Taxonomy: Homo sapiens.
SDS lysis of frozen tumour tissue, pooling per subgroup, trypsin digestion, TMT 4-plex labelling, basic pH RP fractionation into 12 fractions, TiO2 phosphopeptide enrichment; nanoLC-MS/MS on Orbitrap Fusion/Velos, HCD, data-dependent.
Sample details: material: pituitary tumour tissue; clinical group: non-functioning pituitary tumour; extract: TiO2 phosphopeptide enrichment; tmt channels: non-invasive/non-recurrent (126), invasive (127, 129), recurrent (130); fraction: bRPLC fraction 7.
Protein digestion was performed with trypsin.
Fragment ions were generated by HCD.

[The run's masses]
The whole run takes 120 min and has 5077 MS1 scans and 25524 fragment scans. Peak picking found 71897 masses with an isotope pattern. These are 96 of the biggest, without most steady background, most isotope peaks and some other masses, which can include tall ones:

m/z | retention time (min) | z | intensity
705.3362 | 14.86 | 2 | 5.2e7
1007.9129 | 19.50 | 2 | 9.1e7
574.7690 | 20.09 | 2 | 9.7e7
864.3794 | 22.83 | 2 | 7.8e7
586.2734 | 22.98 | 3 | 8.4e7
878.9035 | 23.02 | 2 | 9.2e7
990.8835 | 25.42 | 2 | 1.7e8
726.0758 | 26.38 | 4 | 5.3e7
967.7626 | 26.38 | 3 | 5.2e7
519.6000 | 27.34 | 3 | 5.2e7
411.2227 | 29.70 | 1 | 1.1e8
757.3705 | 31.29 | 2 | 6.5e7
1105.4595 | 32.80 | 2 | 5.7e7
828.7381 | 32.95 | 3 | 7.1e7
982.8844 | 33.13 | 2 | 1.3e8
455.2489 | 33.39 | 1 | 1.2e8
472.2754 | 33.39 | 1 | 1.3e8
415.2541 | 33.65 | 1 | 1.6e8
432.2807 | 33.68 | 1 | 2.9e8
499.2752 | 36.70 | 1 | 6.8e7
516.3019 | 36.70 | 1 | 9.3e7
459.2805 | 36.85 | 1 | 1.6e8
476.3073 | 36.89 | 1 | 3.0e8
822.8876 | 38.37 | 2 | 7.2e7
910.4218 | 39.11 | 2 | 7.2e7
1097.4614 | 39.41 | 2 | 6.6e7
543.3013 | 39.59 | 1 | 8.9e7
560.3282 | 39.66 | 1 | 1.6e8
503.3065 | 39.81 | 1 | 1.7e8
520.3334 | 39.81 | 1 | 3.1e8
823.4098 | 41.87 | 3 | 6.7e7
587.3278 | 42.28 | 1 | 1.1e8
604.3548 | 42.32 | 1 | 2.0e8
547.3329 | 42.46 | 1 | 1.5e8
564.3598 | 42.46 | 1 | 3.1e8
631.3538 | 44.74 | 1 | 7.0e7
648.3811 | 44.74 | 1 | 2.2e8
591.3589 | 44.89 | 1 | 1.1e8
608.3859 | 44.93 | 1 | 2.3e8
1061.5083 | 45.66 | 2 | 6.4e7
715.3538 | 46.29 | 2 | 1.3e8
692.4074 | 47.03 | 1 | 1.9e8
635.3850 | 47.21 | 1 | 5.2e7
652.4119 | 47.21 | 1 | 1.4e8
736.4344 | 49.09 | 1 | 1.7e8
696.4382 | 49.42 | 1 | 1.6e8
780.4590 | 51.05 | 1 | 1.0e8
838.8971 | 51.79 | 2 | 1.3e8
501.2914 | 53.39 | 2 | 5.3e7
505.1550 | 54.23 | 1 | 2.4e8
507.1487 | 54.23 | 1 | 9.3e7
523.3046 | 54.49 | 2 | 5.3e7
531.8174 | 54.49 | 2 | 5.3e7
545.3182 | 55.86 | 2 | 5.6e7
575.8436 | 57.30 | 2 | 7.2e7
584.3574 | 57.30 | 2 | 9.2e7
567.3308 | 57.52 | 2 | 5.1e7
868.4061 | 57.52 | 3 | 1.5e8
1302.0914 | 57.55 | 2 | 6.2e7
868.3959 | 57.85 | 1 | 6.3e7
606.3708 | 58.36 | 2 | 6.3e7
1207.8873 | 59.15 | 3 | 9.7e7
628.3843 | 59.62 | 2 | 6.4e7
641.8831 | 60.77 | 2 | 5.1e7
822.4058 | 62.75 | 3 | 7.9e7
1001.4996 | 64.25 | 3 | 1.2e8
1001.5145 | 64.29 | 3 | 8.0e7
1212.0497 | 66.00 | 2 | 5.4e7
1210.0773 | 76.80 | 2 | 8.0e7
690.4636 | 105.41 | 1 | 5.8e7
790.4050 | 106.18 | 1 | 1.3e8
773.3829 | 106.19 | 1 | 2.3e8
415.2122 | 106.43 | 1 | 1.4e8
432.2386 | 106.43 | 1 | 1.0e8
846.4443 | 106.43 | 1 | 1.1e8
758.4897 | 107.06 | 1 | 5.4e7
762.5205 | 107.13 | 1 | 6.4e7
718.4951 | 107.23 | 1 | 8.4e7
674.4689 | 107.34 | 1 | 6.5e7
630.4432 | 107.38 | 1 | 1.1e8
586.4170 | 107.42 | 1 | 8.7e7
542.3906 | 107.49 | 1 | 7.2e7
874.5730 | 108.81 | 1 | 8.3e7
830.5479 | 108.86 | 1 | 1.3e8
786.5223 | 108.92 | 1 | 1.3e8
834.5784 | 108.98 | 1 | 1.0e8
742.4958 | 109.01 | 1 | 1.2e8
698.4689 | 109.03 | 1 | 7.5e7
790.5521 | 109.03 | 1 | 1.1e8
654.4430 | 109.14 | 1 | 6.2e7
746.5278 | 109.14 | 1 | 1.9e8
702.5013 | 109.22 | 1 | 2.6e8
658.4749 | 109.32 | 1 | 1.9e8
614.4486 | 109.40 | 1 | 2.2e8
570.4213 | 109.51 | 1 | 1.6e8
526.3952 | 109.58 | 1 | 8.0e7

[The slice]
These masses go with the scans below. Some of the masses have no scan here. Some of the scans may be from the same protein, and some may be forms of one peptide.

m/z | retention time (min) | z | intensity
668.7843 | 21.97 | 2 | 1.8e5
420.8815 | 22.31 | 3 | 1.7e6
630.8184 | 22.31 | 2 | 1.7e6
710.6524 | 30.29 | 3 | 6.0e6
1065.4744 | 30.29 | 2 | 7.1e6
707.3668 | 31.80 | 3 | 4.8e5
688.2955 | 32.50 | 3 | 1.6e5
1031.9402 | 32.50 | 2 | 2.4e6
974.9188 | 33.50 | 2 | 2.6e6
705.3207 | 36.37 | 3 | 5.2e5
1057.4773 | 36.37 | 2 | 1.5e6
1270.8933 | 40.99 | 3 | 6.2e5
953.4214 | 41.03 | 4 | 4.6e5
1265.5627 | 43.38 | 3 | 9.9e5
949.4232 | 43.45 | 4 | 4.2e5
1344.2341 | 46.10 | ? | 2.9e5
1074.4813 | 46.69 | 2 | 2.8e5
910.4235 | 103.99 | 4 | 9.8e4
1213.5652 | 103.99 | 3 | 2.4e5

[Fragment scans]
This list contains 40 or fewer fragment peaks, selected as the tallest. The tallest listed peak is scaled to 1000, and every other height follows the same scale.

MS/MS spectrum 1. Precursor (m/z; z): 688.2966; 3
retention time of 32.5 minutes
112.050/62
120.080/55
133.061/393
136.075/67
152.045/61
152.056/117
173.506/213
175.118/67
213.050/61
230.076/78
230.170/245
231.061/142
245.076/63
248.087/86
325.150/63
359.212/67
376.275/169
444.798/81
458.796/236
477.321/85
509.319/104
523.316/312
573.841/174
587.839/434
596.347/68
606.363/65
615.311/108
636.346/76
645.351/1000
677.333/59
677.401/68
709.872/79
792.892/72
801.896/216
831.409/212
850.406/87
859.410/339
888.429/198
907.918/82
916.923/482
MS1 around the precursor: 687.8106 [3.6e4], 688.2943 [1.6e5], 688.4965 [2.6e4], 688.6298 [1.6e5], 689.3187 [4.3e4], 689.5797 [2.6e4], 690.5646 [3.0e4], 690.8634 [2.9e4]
Peak identities: 133.06: y1 +N | 248.09: y2 +D | 359.21: b1 +[TMT6plex]-E | 458.80: b4^2+ +SLK[TMT6plex] | 523.32: b5^2+ +E | 587.84: b6^2+ +E | 645.35: b7^2+ +D | 709.87: b8^2+ +E | 230.08: y2-H2O | 231.06: y2-NH3 | 636.35: b7-H2O^2+ | 801.90: b10-H3PO4^2+ | 859.41: b11-H3PO4^2+ | 916.92: b12-H3PO4^2+ | 245.08: internal ED | 230.17: tag ion
Possible identities:
1. [TMT6plex]-ESLK[TMT6plex]EEDES[Phospho]DDDN, probability 99%
Source protein: Proteasome subunit alpha type-3 (PSMA3, P25788)

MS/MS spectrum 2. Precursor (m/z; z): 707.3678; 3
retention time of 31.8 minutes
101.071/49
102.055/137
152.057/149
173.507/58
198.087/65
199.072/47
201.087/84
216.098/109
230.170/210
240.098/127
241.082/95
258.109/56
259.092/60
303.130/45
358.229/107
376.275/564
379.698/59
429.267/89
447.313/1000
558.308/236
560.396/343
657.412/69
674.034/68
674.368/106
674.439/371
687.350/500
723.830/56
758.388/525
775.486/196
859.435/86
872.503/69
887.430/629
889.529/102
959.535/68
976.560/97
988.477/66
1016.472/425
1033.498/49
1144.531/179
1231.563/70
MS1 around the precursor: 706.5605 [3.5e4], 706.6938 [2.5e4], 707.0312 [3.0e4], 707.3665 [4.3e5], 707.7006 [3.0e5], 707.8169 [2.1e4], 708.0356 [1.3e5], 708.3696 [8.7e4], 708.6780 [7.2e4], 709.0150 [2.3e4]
Peak identities: 376.28: y1 +K[TMT6plex] | 447.31: y2 +A | 560.40: y3 +L | 674.44: y4 +N | 775.49: y5 +T | 889.53: y6 +N | 976.56: y7 +S | 358.23: b1 +[TMT6plex]-Q | 429.27: b2 +A | 558.31: b3 +E | 687.35: b4 +E | 758.39: b5 +A | 887.43: b6 +E | 1016.47: b7 +E | 1144.53: b8 +Q | 1231.56: b9 +S | 657.41: y4-NH3 | 872.50: y6-NH3 | 959.54: y7-NH3 | 859.44: a6 | 988.48: a7 | 198.09: internal QS-H2O | 201.09: internal AE | 216.10: internal QS | 240.10: internal EQ-H2O | 241.08: internal EE-H2O | 258.11: internal EQ | 259.09: internal EE | 303.13: internal SNT | 101.07: imm Q | 102.06: imm E | 230.17: tag ion
Possible identities:
1. [TMT6plex]-QAEEAEEQSNTNLAK[TMT6plex], probability 99%
Source protein: Myosin-2 (MYH2, Q9UKX2)

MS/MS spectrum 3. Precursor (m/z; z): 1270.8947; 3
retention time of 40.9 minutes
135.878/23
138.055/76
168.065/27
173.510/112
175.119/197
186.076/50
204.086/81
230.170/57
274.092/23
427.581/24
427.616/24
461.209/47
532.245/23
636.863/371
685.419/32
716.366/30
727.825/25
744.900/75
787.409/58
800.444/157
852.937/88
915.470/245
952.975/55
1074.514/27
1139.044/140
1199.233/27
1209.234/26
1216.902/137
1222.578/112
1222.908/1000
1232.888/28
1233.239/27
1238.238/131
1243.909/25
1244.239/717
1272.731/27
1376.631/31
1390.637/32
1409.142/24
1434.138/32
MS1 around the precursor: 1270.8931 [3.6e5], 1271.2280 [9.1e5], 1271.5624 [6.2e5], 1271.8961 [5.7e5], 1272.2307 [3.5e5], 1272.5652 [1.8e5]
Peak identities: 175.12: y1 +R | 461.21: y4 +GND | 532.25: y5 +A | 716.37: y7 +AL | 787.41: y8 +A | 1272.73: y10 +K[TMT6plex]Q | 636.86: y10^2+ | 744.90: y12^2+ +TD | 852.94: y14^2+ +SE | 952.98: y16^2+ +AE | 1074.51: y18^2+ +NE | 1139.04: y19^2+ +E | 685.42: b4 | 800.44: b5 +D | 915.47: b6 +D | 1238.24: p-H3PO4^3+ | 230.17: tag ion
Possible identities:
1. [TMT6plex]-LRGEDDY[Phospho]NM[Oxidation]DENEAESETDK[TMT6plex]QAALAGNDR, probability 90%
2. [TMT6plex]-LRGEDDYNM[Oxidation]DENEAES[Phospho]ETDK[TMT6plex]QAALAGNDR, probability 5%
Positional isomers that this scan does not fully resolve.
Source protein: Golgi membrane protein 1 (GOLM1, Q8NBJ4)

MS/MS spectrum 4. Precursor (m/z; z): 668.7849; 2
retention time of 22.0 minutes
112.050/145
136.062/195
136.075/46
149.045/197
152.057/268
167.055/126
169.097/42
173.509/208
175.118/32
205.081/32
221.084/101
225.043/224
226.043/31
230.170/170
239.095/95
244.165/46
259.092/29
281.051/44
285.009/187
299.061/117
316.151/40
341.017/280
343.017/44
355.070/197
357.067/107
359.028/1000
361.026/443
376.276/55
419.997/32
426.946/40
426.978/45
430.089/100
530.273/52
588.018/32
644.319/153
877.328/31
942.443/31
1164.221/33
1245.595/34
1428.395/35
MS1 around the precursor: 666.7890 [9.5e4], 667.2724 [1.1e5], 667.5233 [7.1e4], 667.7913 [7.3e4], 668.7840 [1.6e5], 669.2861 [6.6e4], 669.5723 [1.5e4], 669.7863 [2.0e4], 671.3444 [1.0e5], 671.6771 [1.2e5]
Peak identities: no ion series assigned
Possible identities: not identified

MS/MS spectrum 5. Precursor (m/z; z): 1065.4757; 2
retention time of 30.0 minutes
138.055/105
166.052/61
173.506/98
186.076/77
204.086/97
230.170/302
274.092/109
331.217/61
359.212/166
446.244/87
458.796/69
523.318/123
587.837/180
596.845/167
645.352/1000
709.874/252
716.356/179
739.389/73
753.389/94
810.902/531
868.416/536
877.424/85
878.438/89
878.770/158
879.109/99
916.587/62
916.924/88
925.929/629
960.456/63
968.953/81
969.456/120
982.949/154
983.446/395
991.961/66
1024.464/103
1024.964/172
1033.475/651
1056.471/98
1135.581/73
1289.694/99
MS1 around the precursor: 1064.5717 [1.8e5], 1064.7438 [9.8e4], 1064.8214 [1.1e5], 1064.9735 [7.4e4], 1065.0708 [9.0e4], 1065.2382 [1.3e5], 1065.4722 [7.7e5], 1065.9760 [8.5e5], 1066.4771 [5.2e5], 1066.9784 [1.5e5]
Against scan 1, the neutral mass is about 67.07 Da heavier. The peaks in common include scan 1's b1, b7^2+ and b8^2+.
Peak identities: 166.05: y1 +M[Oxidation] | 359.21: b1 +[TMT6plex]-E | 446.24: b2 +S | 916.59: b4 +LK[TMT6plex] | 1289.69: b7 +EED | 645.35: b7^2+ | 709.87: b8^2+ +E | 753.39: b9^2+ +S | 810.90: b10^2+ +D | 868.42: b11^2+ +D | 925.93: b12^2+ +D | 982.95: b13^2+ +N | 916.92: b12-H2O^2+ | 331.22: a1 | 1033.48: p-CH4SO^2+ | 1056.47: p-H2O^2+ | 230.17: tag ion
Possible identities:
1. [TMT6plex]-ESLK[TMT6plex]EEDESDDDNM[Oxidation], probability 99%
Source protein: Proteasome subunit alpha type-3 (PSMA3, P25788)

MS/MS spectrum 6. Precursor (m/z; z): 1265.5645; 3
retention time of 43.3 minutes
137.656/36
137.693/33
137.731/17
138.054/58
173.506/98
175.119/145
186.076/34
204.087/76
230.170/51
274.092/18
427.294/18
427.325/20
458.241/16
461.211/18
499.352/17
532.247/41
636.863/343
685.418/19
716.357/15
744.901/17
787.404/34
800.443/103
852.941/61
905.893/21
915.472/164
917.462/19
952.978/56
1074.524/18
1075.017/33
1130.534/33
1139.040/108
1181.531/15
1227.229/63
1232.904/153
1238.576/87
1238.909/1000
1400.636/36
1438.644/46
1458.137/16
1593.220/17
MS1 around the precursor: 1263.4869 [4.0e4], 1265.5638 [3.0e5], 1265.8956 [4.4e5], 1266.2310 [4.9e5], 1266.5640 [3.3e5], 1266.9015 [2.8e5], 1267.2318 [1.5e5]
Against scan 3, the neutral mass is about 15.99 Da lighter. Recurring here: that scan's y5, y8, y10^2+, y12^2+, y14^2+, y16^2+, y18^2+ and y19^2+.
Peak identities: 175.12: y1 +R | 461.21: y4 +GND | 532.25: y5 +A | 787.40: y8 +AAL | 636.86: y10^2+ +K[TMT6plex]Q | 744.90: y12^2+ +TD | 852.94: y14^2+ +SE | 917.46: y15^2+ +E | 952.98: y16^2+ +A | 1074.52: y18^2+ +NE | 1139.04: y19^2+ +E | 499.35: b2 +[TMT6plex]-LR | 685.42: b4 +GE | 800.44: b5 +D | 915.47: b6 +D | 458.24: b6^2+ | 1130.53: y19-NH3^2+ | 1232.90: p-H3PO4^3+ | 230.17: tag ion | 1075.02: y18^2+ iso1
Possible identities:
1. [TMT6plex]-LRGEDDY[Phospho]NMDENEAESETDK[TMT6plex]QAALAGNDR, probability 80%
2. [TMT6plex]-LRGEDDYNMDENEAES[Phospho]ETDK[TMT6plex]QAALAGNDR, probability 15%
Positional isomers that this scan does not fully resolve.
Source protein: Golgi membrane protein 1 (GOLM1, Q8NBJ4)

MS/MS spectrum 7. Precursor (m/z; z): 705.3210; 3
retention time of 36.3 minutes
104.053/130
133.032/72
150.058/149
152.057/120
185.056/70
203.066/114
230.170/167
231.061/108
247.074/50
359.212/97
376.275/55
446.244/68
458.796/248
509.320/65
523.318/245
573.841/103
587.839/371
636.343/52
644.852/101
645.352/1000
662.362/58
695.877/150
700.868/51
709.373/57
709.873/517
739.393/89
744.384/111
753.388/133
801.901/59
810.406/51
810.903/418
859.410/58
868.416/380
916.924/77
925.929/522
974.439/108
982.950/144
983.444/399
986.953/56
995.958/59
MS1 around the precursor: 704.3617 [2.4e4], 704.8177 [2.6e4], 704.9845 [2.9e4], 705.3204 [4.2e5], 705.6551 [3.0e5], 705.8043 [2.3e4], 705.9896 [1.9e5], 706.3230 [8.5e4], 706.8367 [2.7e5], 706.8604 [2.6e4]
Relative to scan 5, the neutral mass is about 16.00 Da lighter. Recurring here: scan 5's b2, b7^2+, b8^2+, b9^2+, b10^2+, b11^2+, b12^2+ and b13^2+. Moved by the same mass: scan 5's y1 to 150.06.
Peak identities: 150.06: y1 +M | 359.21: b1 +[TMT6plex]-E | 446.24: b2 +S | 458.80: b4^2+ +LK[TMT6plex] | 523.32: b5^2+ +E | 587.84: b6^2+ +E | 645.35: b7^2+ +D | 709.87: b8^2+ +E | 753.39: b9^2+ +S | 810.90: b10^2+ +D | 868.42: b11^2+ +D | 925.93: b12^2+ +D | 982.95: b13^2+ +N | 247.07: y2-NH3 | 636.34: b7-H2O^2+ | 700.87: b8-H2O^2+ | 744.38: b9-H2O^2+ | 801.90: b10-H2O^2+ | 859.41: b11-H2O^2+ | 916.92: b12-H2O^2+ | 974.44: b13-NH3^2+ | 185.06: internal SD-H2O | 203.07: internal SD | 231.06: internal DD | 104.05: imm M | 230.17: tag ion
Possible identities:
1. [TMT6plex]-ESLK[TMT6plex]EEDESDDDNM, probability 99%
Source protein: Proteasome subunit alpha type-3 (PSMA3, P25788)

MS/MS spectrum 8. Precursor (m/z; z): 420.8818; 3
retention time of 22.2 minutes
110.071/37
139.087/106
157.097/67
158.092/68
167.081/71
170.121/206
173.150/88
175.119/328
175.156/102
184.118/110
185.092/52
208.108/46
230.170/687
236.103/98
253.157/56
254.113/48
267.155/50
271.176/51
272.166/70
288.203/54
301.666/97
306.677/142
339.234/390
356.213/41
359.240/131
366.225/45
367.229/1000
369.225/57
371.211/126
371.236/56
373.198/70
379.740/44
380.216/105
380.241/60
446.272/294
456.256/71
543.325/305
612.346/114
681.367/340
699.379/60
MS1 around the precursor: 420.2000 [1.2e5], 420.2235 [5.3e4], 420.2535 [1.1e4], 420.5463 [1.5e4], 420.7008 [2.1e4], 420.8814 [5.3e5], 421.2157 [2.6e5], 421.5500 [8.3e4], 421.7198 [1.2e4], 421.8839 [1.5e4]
Peak identities: 175.12: y1 +R | 288.20: y2 +L | 359.24: y3 +A | 446.27: y4 +S | 543.33: y5 +P | 272.17: y5^2+ | 367.23: b1 +[TMT6plex]-H | 184.12: b1^2+ | 158.09: y1-NH3 | 271.18: y2-NH3 | 612.35: y6-H3PO4 | 306.68: y6-H3PO4^2+ | 699.38: y7-H3PO4 | 267.16: b3-H2O^2+ | 339.23: a1 | 157.10: internal PS-CO | 167.08: internal PS-H2O | 185.09: internal PS | 110.07: imm H | 230.17: tag ion
Possible identities:
1. [TMT6plex]-HPSS[Phospho]PSALR, probability 85%
2. [TMT6plex]-HPS[Phospho]SPSALR, probability 10%
Positional isomers that this scan does not fully resolve.
Source protein: Vinexin (SORBS3, O60504)

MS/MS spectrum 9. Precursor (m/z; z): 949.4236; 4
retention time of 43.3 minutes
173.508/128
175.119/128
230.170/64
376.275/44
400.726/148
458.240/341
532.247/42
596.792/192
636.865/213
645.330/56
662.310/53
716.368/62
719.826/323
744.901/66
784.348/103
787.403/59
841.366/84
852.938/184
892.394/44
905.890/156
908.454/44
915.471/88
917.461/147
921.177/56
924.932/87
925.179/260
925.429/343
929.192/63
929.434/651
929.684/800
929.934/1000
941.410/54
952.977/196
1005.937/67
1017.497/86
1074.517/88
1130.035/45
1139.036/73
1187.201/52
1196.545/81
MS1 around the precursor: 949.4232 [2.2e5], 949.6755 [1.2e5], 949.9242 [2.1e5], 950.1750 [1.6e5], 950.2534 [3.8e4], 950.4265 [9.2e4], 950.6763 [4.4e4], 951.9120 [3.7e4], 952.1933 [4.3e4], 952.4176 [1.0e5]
Compared with scan 3, this peptide measures about 16.00 Da lighter. The peaks in common include that scan's b6, y1, y5, y7, y8, y10^2+ and y12^2+.
Peak identities: 175.12: y1 +R | 532.25: y5 | 645.33: y6 +L | 716.37: y7 +A | 787.40: y8 +A | 636.87: y10^2+ +K[TMT6plex]Q | 744.90: y12^2+ +TD | 400.73: b5^2+ | 915.47: b6 +D | 458.24: b6^2+ | 596.79: b8^2+ +YN | 662.31: b9^2+ +M | 719.83: b10^2+ +D | 784.35: b11^2+ +E | 841.37: b12^2+ +N | 905.89: b13^2+ +E | 941.41: b14^2+ +A | 1005.94: b15^2+ +E | 908.45: y15-H3PO4^2+ | 1130.04: y19-H3PO4^2+ | 924.93: p-H3PO4^4+ | 230.17: tag ion | 925.18: p-H3PO4^4+ iso1 | 925.43: p-H3PO4^4+ iso2
Possible identities:
1. [TMT6plex]-LRGEDDYNMDENEAES[Phospho]ETDK[TMT6plex]QAALAGNDR, probability 90%
2. [TMT6plex]-LRGEDDYNMDENEAESET[Phospho]DK[TMT6plex]QAALAGNDR, probability 5%
Positional isomers that this scan does not fully resolve.
Source protein: Golgi membrane protein 1 (GOLM1, Q8NBJ4)

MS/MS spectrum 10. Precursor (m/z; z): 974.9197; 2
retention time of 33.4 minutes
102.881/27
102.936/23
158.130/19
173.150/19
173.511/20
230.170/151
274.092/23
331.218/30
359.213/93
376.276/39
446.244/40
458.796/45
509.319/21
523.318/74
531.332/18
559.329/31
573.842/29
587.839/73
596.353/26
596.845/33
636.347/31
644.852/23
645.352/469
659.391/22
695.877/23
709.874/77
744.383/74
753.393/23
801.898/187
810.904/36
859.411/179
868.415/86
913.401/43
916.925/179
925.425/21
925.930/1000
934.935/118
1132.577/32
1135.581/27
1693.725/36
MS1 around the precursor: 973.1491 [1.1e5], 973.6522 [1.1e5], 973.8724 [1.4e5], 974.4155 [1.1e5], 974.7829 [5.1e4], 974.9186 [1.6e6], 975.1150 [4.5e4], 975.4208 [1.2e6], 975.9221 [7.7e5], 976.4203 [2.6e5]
Against scan 1, this peptide measures about 114.04 Da lighter. Shared peaks include that scan's b1, b6^2+, b7^2+ and b8^2+.
Peak identities: 359.21: b1 +[TMT6plex]-E | 446.24: b2 +S | 559.33: b3 +L | 587.84: b6^2+ +K[TMT6plex]EE | 645.35: b7^2+ +D | 709.87: b8^2+ +E | 636.35: b7-H2O^2+ | 744.38: b9-H3PO4^2+ | 801.90: b10-H3PO4^2+ | 859.41: b11-H3PO4^2+ | 331.22: a1 | 531.33: a3 | 925.93: p-H3PO4^2+ | 230.17: tag ion
Possible identities:
1. [TMT6plex]-ESLK[TMT6plex]EEDES[Phospho]DDD, probability 99%
Source protein: Proteasome subunit alpha type-3 (PSMA3, P25788)

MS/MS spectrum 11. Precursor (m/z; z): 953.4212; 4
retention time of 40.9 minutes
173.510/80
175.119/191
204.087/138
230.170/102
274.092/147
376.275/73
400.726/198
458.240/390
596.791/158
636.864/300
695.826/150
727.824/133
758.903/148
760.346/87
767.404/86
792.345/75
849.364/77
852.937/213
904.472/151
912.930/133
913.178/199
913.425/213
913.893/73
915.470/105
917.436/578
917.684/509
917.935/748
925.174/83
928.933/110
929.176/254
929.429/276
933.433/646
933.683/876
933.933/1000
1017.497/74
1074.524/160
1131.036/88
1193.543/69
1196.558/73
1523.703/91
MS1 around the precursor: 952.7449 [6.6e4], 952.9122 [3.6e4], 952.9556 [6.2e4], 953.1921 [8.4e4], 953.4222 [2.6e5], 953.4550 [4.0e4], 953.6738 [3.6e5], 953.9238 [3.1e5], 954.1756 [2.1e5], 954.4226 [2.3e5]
Same neutral mass as scan 3, at another charge and at about the same time. A modification may sit on another residue here, which would move the fragments between the two sites. Recurring here: scan 3's b6, y1 and y10^2+.
Peak identities: 175.12: y1 +R | 636.86: y10^2+ | 400.73: b5^2+ | 915.47: b6 +D | 458.24: b6^2+ | 596.79: b8^2+ +YN | 727.82: b10^2+ +M[Oxidation]D | 792.35: b11^2+ +E | 849.36: b12^2+ +N | 913.89: b13^2+ +E | 928.93: p-H3PO4^4+ | 230.17: tag ion | 929.18: p-H3PO4^4+ iso1 | 929.43: p-H3PO4^4+ iso2
Possible identities:
1. [TMT6plex]-LRGEDDYNM[Oxidation]DENEAES[Phospho]ETDK[TMT6plex]QAALAGNDR, probability 65%
2. [TMT6plex]-LRGEDDYNM[Oxidation]DENEAESET[Phospho]DK[TMT6plex]QAALAGNDR, probability 20%
3. something else, probability 15%
Positional isomers that this scan does not fully resolve.
Source protein: Golgi membrane protein 1 (GOLM1, Q8NBJ4)

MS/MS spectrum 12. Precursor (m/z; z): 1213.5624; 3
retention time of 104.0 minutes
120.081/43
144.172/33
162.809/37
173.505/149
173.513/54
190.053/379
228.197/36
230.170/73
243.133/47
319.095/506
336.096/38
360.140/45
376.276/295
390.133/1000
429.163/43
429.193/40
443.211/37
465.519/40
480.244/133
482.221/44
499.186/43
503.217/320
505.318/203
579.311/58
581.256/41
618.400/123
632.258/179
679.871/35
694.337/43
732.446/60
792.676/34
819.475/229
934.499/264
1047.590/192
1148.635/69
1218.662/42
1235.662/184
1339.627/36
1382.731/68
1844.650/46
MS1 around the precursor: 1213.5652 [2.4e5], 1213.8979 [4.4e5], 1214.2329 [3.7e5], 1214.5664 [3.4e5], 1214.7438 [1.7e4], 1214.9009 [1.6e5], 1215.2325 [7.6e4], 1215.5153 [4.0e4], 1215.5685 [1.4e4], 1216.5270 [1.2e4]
Peak identities: 376.28: y1 +K[TMT6plex] | 505.32: y2 +E | 618.40: y3 +L | 732.45: y4 +N | 819.48: y5 +S | 934.50: y6 +D | 1047.59: y7 +L | 1148.64: y8 +T | 1235.66: y9 +S | 1382.73: y10 +F | 190.05: b1 +[Acetyl]-M[Oxidation] | 319.10: b2 +E | 390.13: b3 +A | 503.22: b4 +L | 632.26: b5 +E | 243.13: internal LE | 336.10: internal S[Phospho]PA | 360.14: internal TEE | 443.21: internal EALE | 120.08: imm F | 230.17: tag ion
Possible identities:
1. [Acetyl]-M[Oxidation]EALEVDDIS[Phospho]PALEVTEEFFSTLDSNLEK[TMT6plex], probability 90%
2. [Acetyl]-M[Oxidation]EALEVDDISPALEVT[Phospho]EEFFSTLDSNLEK[TMT6plex], probability 10%
Positional isomers that this scan does not fully resolve.
Source protein: Pleckstrin homology domain-containing family M member 3 (PLEKHM3, Q6ZWE6)

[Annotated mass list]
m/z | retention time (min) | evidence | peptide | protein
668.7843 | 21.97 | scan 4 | not assigned | -
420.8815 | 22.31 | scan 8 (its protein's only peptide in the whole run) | [TMT6plex]-HPSS[Phospho]PSALR (site uncertain) | SORBS3 (rests on one peptide)
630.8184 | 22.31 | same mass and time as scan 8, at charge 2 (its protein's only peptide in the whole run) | [TMT6plex]-HPSS[Phospho]PSALR (site uncertain) | SORBS3 (rests on one peptide)
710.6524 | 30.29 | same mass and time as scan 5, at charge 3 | [TMT6plex]-ESLK[TMT6plex]EEDESDDDNM[Oxidation] | PSMA3
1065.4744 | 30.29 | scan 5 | [TMT6plex]-ESLK[TMT6plex]EEDESDDDNM[Oxidation] | PSMA3
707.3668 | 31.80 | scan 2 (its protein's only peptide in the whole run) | [TMT6plex]-QAEEAEEQSNTNLAK[TMT6plex] | MYH2 (rests on one peptide)
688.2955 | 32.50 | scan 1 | [TMT6plex]-ESLK[TMT6plex]EEDES[Phospho]DDDN | PSMA3
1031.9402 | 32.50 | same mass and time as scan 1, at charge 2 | [TMT6plex]-ESLK[TMT6plex]EEDES[Phospho]DDDN | PSMA3
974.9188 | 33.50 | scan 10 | [TMT6plex]-ESLK[TMT6plex]EEDES[Phospho]DDD | PSMA3
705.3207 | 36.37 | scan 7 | [TMT6plex]-ESLK[TMT6plex]EEDESDDDNM | PSMA3
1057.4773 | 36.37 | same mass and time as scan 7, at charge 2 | [TMT6plex]-ESLK[TMT6plex]EEDESDDDNM | PSMA3
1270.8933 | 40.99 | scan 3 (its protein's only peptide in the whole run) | [TMT6plex]-LRGEDDY[Phospho]NM[Oxidation]DENEAESETDK[TMT6plex]QAALAGNDR (site uncertain) | GOLM1 (rests on one peptide)
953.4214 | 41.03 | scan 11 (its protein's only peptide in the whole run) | [TMT6plex]-LRGEDDYNM[Oxidation]DENEAES[Phospho]ETDK[TMT6plex]QAALAGNDR (site uncertain) | GOLM1 (rests on one peptide)
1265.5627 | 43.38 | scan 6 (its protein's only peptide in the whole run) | [TMT6plex]-LRGEDDY[Phospho]NMDENEAESETDK[TMT6plex]QAALAGNDR (site uncertain) | GOLM1 (rests on one peptide)
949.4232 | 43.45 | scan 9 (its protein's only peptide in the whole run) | [TMT6plex]-LRGEDDYNMDENEAES[Phospho]ETDK[TMT6plex]QAALAGNDR (site uncertain) | GOLM1 (rests on one peptide)
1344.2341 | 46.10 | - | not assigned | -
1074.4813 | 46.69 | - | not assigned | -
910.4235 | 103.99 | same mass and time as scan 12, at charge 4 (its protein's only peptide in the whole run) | [Acetyl]-M[Oxidation]EALEVDDIS[Phospho]PALEVTEEFFSTLDSNLEK[TMT6plex] (site uncertain) | PLEKHM3 (rests on one peptide)
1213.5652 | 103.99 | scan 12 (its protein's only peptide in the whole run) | [Acetyl]-M[Oxidation]EALEVDDIS[Phospho]PALEVTEEFFSTLDSNLEK[TMT6plex] (site uncertain) | PLEKHM3 (rests on one peptide)

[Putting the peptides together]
- Scans 1, 5, 7 and 10: 3 peptides of Proteasome subunit alpha type-3 (PSMA3, P25788). These scans cover residues 242-255 of its 255 residues.